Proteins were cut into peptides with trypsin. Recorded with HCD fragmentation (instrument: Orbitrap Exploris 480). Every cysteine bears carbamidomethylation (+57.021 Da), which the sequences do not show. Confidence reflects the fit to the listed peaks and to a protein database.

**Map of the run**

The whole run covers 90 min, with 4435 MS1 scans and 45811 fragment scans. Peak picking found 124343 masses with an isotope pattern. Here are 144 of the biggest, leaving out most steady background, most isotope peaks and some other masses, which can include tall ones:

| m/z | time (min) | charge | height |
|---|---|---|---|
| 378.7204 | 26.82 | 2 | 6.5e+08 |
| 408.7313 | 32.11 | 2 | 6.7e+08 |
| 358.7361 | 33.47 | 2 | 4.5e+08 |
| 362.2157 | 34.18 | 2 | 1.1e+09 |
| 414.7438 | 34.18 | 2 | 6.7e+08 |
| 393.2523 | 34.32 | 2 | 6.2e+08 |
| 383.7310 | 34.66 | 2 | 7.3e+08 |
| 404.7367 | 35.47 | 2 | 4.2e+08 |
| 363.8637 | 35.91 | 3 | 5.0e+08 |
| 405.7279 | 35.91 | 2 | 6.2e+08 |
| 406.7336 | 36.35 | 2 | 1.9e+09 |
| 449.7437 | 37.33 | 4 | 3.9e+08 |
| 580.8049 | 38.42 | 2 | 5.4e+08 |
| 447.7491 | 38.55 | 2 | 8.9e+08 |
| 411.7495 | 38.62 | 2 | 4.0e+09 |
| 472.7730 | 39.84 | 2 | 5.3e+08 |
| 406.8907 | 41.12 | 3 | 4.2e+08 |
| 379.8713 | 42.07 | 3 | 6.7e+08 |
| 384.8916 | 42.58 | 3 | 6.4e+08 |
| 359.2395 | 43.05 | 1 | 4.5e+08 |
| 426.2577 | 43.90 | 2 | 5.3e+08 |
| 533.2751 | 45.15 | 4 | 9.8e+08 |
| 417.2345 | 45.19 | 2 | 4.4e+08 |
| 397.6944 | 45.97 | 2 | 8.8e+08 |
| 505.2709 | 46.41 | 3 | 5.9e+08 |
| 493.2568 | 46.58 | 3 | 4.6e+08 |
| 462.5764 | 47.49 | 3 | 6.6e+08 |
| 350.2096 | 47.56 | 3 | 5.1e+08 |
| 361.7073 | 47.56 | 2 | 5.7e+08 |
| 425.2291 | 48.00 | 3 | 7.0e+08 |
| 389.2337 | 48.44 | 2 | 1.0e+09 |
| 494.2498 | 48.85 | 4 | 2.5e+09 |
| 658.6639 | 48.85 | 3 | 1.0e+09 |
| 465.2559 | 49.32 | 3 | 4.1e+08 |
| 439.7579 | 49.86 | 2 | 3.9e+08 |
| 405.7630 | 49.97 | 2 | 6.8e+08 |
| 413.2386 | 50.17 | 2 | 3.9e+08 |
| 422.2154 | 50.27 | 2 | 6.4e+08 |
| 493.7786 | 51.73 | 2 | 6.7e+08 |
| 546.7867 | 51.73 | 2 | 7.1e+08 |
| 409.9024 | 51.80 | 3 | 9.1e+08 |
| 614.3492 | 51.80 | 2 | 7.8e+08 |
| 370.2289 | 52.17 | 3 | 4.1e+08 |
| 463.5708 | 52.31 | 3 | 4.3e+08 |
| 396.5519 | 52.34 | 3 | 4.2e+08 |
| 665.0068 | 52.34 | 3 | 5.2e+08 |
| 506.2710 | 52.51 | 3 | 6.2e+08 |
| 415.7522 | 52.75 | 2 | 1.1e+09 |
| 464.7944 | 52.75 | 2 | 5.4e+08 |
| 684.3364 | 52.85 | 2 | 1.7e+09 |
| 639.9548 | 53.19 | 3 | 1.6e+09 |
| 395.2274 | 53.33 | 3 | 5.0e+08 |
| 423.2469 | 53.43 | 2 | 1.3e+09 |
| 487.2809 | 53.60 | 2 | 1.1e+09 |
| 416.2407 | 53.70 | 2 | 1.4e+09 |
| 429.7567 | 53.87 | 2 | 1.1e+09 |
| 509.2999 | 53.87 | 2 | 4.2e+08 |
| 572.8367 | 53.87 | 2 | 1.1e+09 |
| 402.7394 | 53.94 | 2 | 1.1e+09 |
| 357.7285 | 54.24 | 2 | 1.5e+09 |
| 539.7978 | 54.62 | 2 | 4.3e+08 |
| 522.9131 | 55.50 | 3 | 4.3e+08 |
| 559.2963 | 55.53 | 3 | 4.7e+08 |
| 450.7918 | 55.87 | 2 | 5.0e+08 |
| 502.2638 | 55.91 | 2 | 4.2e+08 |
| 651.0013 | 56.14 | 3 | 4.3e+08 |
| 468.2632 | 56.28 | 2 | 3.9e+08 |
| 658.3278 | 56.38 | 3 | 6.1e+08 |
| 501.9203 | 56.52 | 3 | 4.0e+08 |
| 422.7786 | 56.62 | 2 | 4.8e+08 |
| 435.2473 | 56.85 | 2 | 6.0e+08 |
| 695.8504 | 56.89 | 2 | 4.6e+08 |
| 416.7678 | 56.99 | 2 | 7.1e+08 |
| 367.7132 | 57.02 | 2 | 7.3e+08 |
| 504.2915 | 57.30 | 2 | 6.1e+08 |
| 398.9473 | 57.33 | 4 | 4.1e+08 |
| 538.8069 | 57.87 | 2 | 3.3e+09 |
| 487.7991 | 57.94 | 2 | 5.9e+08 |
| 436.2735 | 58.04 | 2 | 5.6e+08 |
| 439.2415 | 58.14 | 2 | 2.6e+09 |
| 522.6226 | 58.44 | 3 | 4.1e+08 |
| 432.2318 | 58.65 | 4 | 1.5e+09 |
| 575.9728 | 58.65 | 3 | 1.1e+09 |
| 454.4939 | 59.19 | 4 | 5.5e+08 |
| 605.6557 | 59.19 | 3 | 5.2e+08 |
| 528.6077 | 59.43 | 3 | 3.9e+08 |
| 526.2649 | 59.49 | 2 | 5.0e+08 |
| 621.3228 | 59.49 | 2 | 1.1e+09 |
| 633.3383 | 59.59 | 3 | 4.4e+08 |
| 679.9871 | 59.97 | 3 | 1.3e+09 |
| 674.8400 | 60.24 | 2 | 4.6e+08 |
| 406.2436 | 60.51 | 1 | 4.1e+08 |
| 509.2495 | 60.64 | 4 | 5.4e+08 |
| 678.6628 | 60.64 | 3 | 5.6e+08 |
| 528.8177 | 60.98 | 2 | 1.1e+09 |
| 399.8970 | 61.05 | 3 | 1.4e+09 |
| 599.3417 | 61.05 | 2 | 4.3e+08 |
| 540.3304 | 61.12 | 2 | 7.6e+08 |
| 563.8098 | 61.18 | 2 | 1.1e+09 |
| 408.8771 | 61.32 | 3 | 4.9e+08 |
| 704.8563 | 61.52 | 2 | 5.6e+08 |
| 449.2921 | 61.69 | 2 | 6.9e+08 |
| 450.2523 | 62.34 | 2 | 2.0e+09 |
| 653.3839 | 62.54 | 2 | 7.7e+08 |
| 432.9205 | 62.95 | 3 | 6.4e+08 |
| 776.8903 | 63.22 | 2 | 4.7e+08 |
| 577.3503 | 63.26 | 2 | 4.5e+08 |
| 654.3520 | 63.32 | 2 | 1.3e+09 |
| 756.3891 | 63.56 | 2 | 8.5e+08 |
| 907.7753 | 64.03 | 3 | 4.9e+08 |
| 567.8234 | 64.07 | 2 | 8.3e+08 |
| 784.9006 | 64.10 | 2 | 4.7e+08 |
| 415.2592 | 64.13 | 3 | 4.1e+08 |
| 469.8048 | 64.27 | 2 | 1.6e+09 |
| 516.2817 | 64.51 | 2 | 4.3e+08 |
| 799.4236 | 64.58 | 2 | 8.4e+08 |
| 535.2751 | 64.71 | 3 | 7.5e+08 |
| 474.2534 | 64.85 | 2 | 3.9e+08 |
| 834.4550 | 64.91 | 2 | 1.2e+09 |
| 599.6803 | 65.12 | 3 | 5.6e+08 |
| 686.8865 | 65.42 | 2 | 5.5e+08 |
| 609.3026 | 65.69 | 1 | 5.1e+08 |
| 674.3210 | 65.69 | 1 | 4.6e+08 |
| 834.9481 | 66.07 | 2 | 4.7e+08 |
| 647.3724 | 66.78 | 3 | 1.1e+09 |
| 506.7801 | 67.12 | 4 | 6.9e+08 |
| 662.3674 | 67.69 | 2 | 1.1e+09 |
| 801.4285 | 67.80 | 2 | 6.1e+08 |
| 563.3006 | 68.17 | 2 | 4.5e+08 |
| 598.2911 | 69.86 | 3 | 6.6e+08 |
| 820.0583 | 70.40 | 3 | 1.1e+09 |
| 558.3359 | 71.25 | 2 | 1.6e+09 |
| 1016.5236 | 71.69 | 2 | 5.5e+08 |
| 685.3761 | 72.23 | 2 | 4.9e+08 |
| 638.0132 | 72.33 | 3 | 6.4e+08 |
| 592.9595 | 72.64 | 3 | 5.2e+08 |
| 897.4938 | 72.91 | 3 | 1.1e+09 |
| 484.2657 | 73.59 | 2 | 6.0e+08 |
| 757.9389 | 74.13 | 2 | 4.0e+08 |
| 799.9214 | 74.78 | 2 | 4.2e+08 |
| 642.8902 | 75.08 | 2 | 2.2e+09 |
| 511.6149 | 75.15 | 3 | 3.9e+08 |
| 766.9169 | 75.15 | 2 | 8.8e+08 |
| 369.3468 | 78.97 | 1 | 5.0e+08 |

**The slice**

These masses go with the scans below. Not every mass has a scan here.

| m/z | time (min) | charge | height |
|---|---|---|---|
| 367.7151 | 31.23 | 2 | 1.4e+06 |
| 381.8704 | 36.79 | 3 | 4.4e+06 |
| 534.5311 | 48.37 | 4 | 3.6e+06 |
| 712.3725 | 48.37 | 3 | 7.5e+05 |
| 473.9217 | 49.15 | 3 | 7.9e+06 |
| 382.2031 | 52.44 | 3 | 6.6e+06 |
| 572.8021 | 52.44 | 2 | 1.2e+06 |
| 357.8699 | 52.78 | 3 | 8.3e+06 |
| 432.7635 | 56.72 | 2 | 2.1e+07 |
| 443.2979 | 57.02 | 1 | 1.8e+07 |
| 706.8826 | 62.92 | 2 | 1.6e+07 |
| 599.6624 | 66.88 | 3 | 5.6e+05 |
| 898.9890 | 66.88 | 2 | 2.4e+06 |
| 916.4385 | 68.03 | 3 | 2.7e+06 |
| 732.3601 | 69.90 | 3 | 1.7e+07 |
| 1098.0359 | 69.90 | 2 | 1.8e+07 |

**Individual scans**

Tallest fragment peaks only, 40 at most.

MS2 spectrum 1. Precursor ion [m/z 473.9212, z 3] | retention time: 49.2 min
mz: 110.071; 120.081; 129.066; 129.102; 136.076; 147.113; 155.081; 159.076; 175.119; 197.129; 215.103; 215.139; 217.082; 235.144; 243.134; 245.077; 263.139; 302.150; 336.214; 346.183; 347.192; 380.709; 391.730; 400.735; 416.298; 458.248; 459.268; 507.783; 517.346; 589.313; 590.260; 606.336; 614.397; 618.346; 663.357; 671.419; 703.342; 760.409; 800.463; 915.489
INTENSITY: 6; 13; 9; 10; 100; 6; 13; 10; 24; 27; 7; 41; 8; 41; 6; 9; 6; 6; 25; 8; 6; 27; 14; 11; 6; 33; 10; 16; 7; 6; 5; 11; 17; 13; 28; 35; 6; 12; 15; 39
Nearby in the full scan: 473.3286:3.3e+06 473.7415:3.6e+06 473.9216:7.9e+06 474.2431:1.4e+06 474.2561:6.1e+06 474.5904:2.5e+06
Marked peaks:
  175.119 y1
  416.298 y3
  517.346 y4
  614.397 y5
  671.419 y6
  336.214 y6^2+
  800.463 y7
  400.735 y7^2+
  915.489 y8
  458.248 y8^2+
  507.783 y9^2+
  589.313 y10^2+
  243.134 b2
  391.730 y7-H2O^2+
  215.139 a2
  155.081 internal GP
  215.103 internal VD
  217.082 internal DE-CO
  235.144 internal YV-CO
  245.077 internal DE
  263.139 internal YV
  136.076 imm Y
Candidate: EIYVDEGPTLKR
Confidence in the match: near certain
Likely co-fragmented peptide: DAPGFIGNR (2+, m/z 473.74): y3 346.183, y4 459.268, y5 606.336, y6 663.357, y7 760.409

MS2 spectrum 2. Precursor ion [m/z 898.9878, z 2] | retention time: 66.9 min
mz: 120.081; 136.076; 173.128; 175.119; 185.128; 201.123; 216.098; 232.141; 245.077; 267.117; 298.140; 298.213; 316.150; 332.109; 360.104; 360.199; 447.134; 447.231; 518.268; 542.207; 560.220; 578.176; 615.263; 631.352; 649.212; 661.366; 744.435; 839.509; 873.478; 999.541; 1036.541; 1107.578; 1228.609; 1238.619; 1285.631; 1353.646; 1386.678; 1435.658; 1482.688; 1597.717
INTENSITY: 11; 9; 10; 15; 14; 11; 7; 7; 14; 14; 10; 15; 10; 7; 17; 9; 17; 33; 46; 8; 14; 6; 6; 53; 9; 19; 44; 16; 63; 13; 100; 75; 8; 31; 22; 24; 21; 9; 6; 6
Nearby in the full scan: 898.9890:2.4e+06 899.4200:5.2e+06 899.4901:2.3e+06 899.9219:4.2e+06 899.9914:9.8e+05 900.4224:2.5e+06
Marked peaks:
  175.119 y1
  839.509 y8
  999.541 y9
  1228.609 y12
  1285.631 y13
  1386.678 y14
  185.128 b2
  298.213 b3
Candidate: LAILTGGGDCPGLNAVIR
Confidence in the match: very likely
Likely co-fragmented peptide: LSDEDMAYEILASQGR (2+, m/z 899.42): b2 201.123, y2 232.141, b3 316.150, y3 360.199, y4 447.231, y5 518.268, b5 560.220, y6 631.352, y7 744.435, y8 873.478, y9 1036.541, y10 1107.578, y11 1238.619, y12 1353.646, y13 1482.688, y14 1597.717

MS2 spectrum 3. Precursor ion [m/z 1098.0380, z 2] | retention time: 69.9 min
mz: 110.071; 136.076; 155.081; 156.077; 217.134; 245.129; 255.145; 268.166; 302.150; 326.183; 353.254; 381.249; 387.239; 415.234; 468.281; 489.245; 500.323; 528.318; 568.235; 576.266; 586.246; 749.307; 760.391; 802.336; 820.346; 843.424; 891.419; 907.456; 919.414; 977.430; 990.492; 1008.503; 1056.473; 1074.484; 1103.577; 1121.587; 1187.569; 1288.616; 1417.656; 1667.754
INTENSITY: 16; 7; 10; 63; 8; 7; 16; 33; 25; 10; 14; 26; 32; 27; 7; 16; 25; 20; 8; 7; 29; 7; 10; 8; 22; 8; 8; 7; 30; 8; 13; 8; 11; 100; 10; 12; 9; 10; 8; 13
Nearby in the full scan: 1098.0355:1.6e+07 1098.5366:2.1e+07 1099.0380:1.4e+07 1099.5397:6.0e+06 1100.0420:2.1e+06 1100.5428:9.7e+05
Marked peaks:
  156.077 y1
  255.145 y2
  326.183 y3
  489.245 y4
  977.430 y10
  1074.484 y11
  1187.569 y12
  1288.616 y13
  1417.656 y14
  1667.754 y16
  245.129 b2
  302.150 b3
  415.234 b4
  528.318 b5
  907.456 b8
  1008.503 b9
  1121.587 b10
  1056.473 y11-H2O
  990.492 b9-H2O
  1103.577 b10-H2O
  217.134 a2
  387.239 a4
  500.323 a5
  155.081 internal PG
  268.166 internal PGL
  381.249 internal PGLI
  468.281 internal PGLIS
  110.071 imm H
  136.076 imm Y
Candidate: FPGLISYETLPGGGTTDYAVH
Confidence in the match: near certain

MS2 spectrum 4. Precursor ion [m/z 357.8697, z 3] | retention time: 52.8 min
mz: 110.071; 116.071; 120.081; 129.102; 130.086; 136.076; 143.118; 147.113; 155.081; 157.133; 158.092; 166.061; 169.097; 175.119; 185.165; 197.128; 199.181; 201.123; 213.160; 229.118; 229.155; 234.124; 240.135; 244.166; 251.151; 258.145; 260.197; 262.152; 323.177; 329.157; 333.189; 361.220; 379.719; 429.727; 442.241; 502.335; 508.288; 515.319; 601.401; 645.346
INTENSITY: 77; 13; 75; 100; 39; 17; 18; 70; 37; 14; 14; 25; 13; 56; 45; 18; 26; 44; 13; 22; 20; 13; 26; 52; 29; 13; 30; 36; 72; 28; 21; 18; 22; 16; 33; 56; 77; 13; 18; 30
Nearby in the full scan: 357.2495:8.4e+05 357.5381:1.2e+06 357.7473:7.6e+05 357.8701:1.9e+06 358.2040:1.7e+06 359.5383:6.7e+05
Marked peaks:
  175.119 y1
  262.152 y2
  361.220 y3
  508.288 y4
  645.346 y5
  323.177 y5^2+
  379.719 y6^2+
  158.092 y1-NH3
  110.071 imm H
  120.081 imm F
Candidate: EALIHFVSR
Confidence in the match: toss-up
Not ruled out: EAIIHFVSR [toss-up]
The I/L forms fit the peaks equally well.

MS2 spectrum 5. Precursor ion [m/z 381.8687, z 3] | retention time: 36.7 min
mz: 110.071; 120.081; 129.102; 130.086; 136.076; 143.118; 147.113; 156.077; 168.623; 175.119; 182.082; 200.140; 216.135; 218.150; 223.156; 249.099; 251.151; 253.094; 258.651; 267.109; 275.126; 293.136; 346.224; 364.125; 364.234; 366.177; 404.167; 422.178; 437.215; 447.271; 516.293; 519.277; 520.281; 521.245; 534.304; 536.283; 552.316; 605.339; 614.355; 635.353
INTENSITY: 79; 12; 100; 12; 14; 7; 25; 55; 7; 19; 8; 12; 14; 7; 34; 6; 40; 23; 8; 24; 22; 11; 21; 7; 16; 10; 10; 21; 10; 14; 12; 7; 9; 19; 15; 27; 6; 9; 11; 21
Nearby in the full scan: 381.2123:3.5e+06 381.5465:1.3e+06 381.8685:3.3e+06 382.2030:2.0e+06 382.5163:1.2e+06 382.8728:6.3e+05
Marked peaks:
  156.077 y1
  293.136 y2
  422.178 y3
  521.245 y4
  251.151 b2
  364.234 b3
  552.316 b5
  275.126 y2-H2O
  404.167 y3-H2O
  346.224 b3-H2O
  447.271 b4-H2O
  534.304 b5-H2O
  605.339 b6-H2O
  223.156 a2
  249.099 internal EH-H2O
  267.109 internal EH
  366.177 internal VEH
  437.215 internal AVEH
  110.071 imm H
Candidate: HIITSAVEHH
Confidence in the match: near certain

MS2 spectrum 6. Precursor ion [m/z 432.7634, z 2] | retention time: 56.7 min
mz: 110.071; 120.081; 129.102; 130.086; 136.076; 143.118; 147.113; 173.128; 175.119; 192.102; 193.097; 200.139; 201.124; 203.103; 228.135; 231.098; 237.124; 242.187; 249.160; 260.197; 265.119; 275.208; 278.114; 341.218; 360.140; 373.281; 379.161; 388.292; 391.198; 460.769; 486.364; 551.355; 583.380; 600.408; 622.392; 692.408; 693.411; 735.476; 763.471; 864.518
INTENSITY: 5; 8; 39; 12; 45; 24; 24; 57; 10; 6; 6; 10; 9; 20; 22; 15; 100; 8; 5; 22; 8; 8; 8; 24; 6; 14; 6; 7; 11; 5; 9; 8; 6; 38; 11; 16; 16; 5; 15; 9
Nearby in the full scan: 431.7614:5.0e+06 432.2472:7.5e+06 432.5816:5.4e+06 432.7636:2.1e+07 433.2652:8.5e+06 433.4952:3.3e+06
Marked peaks:
  147.113 y1
  260.197 y2
  373.281 y3
  486.364 y4
  600.408 y5
  763.471 y6
  265.119 b2
  379.161 b3
  129.102 y1-H2O
  130.086 y1-NH3
  242.187 y2-H2O
  583.380 y5-NH3
  237.124 a2
  864.518 p
  200.139 internal NL-CO
  228.135 internal NL
  278.114 internal YN
  341.218 internal NLL
  391.198 internal YNL
  136.076 imm Y
Candidate: TYNLLLK
Confidence in the match: near certain

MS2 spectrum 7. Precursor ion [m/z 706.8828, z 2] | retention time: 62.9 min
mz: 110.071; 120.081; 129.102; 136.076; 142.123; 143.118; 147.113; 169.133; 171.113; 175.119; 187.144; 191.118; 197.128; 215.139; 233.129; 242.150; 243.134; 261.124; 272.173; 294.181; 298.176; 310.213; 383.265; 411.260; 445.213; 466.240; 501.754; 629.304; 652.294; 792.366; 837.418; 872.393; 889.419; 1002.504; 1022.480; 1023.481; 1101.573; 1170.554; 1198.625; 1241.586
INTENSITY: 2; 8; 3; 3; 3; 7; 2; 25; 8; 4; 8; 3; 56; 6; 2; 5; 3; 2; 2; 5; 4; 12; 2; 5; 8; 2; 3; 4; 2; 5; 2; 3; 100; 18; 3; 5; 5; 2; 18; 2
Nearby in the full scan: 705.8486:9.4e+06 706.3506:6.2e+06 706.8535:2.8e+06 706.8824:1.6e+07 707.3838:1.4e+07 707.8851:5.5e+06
Marked peaks:
  175.119 y1
  466.240 y4
  629.304 y5
  792.366 y6
  889.419 y7
  445.213 y7^2+
  1002.504 y8
  501.754 y8^2+
  1101.573 y9
  1198.625 y10
  215.139 b2
  411.260 b4
  872.393 y7-NH3
  197.128 b2-H2O
  294.181 b3-H2O
  187.144 a2
  383.265 a4
  233.129 internal PY-CO
  261.124 internal PY
  298.176 internal TPV
  310.213 internal PVI
  136.076 imm Y
Candidate: ITPVIPYYGYAR
Confidence in the match: near certain

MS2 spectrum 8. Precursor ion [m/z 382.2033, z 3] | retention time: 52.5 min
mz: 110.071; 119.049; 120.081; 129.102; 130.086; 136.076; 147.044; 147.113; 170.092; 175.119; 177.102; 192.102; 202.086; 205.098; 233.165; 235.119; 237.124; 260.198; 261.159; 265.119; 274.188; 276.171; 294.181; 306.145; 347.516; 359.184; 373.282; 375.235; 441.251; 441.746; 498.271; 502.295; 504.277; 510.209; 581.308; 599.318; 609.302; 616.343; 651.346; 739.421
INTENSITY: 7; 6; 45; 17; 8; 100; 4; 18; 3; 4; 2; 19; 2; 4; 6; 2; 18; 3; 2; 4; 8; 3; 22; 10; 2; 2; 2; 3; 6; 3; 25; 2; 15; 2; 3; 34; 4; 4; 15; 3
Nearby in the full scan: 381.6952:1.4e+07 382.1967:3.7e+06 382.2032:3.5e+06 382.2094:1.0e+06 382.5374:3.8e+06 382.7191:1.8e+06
Marked peaks:
  147.113 y1
  260.198 y2
  373.282 y3
  129.102 y1-H2O
  130.086 y1-NH3
  441.746 y7-NH3^2+
  110.071 imm H
  120.081 imm F
Candidate: NMQNFHLLK
Confidence in the match: very likely

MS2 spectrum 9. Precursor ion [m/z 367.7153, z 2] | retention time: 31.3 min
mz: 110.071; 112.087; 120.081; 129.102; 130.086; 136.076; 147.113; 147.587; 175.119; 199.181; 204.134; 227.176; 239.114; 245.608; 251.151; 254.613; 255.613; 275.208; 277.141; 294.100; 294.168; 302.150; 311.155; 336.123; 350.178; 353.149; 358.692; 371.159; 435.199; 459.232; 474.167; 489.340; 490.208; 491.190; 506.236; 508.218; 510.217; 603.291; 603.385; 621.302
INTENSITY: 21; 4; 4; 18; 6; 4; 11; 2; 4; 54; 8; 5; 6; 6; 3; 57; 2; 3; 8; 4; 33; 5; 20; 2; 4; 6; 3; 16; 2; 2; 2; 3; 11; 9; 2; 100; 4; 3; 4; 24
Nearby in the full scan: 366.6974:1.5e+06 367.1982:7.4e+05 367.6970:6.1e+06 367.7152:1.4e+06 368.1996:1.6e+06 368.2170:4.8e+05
Marked peaks: -
Candidate: not identified

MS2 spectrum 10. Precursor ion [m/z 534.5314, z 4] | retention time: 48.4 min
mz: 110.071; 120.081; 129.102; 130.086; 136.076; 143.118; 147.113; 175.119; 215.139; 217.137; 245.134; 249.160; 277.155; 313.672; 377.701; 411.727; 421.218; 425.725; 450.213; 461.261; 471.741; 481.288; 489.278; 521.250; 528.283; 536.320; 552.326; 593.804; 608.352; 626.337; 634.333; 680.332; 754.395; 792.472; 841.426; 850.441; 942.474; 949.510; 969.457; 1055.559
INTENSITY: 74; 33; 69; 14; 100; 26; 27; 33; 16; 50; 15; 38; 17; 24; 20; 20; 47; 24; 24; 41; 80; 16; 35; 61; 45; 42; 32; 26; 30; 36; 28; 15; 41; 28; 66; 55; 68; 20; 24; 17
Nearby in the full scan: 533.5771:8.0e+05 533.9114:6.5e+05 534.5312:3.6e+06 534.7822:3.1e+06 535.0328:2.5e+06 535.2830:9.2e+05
Marked peaks:
  175.119 y1
  489.278 y4
  626.337 y5
  313.672 y5^2+
  754.395 y7
  377.701 y7^2+
  841.426 y8
  421.218 y8^2+
  942.474 y9
  471.741 y9^2+
  1055.559 y10
  528.283 y10^2+
  593.804 y11^2+
  850.441 b8
  425.725 b8^2+
  949.510 b9
  634.333 y12-H2O^2+
  129.102 a2
  215.139 internal LT
  217.137 internal ML-CO
  245.134 internal ML
  110.071 imm H
Candidate: VGIHKEDAVMLTSGAHNLSR
Confidence in the match: very likely

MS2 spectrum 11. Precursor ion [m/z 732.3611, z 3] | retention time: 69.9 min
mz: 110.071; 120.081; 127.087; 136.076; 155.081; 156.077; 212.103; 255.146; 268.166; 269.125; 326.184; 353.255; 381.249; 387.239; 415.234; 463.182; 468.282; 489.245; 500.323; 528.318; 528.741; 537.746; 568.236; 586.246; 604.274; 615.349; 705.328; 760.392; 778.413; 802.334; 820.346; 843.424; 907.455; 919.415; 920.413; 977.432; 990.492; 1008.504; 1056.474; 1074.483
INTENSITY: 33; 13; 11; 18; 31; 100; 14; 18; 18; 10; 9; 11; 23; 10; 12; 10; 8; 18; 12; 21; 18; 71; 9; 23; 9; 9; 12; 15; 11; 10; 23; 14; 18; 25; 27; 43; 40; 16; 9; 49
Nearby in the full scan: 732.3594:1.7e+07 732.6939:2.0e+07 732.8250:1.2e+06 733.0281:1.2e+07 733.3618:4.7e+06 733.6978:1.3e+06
The same neutral mass as scan 3, in a different charge state and at about the same time. The peaks in common include scan 3's b8, b9, y1, y2, y3, y4, y10 and y11.
Marked peaks:
  156.077 y1
  255.146 y2
  326.184 y3
  489.245 y4
  604.274 y5
  920.413 y9
  977.432 y10
  1074.483 y11
  537.746 y11^2+
  415.234 b4
  528.318 b5
  615.349 b6
  778.413 b7
  907.455 b8
  1008.504 b9
  1056.474 y11-H2O
  528.741 y11-H2O^2+
  990.492 b9-H2O
  387.239 a4
  500.323 a5
  127.087 internal PG-CO
  155.081 internal PG
  212.103 internal PGG
  268.166 internal PGL
  269.125 internal PGGG
  381.249 internal PGLI
  468.282 internal PGLIS
  110.071 imm H
  120.081 imm F
  136.076 imm Y
Candidate: FPGLISYETLPGGGTTDYAVH
Confidence in the match: near certain

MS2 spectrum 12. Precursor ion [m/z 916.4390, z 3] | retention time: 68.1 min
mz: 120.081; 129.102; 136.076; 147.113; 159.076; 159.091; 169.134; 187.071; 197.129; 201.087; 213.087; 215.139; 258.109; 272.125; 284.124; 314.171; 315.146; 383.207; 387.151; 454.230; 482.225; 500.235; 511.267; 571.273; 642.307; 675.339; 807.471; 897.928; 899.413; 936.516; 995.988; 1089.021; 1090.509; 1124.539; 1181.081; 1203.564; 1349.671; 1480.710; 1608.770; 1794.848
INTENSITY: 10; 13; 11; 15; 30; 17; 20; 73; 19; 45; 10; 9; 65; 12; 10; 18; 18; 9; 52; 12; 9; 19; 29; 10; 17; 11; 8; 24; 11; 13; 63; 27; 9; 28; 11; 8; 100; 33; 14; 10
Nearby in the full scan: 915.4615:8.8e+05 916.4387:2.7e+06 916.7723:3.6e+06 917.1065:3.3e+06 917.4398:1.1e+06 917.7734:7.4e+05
Marked peaks:
  147.113 y1
  807.471 y6
  936.516 y7
  1349.671 y11
  675.339 y11^2+
  1480.710 y12
  1608.770 y13
  1794.848 y14
  897.928 y14^2+
  995.988 y16^2+
  1089.021 y18^2+
  1124.539 y19^2+
  1181.081 y20^2+
  187.071 b2
  258.109 b3
  387.151 b4
  500.235 b5
  571.273 b6
  129.102 y1-H2O
  482.225 b5-H2O
  159.076 a2
  169.134 internal PV-CO
  197.129 internal PV
  201.087 internal AE
  272.125 internal AAE
  284.124 internal GEP
  314.171 internal AEL
  315.146 internal WQ
  383.207 internal PVW
  511.267 internal PVWQ
  642.307 internal PVWQM
  136.076 imm Y
  159.091 imm W
Candidate: DAAELAGEPVWQMPSNDEYRDLIK
Confidence in the match: near certain

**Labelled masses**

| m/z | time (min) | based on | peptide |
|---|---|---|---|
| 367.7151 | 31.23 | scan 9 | unknown |
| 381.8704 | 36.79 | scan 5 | HIITSAVEHH |
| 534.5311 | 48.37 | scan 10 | VGIHKEDAVMLTSGAHNLSR |
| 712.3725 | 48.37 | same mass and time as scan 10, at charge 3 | VGIHKEDAVMLTSGAHNLSR |
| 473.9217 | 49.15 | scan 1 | EIYVDEGPTLKR |
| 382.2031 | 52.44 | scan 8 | NMQNFHLLK |
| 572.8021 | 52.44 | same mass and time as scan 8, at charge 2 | NMQNFHLLK |
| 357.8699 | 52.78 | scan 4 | EALIHFVSR (I or L uncertain) |
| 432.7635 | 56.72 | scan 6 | TYNLLLK |
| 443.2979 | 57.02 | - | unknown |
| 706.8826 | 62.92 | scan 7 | ITPVIPYYGYAR |
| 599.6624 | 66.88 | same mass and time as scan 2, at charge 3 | LAILTGGGDCPGLNAVIR |
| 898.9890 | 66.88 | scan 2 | LAILTGGGDCPGLNAVIR |
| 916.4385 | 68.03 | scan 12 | DAAELAGEPVWQMPSNDEYRDLIK |
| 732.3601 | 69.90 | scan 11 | FPGLISYETLPGGGTTDYAVH |
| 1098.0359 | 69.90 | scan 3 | FPGLISYETLPGGGTTDYAVH |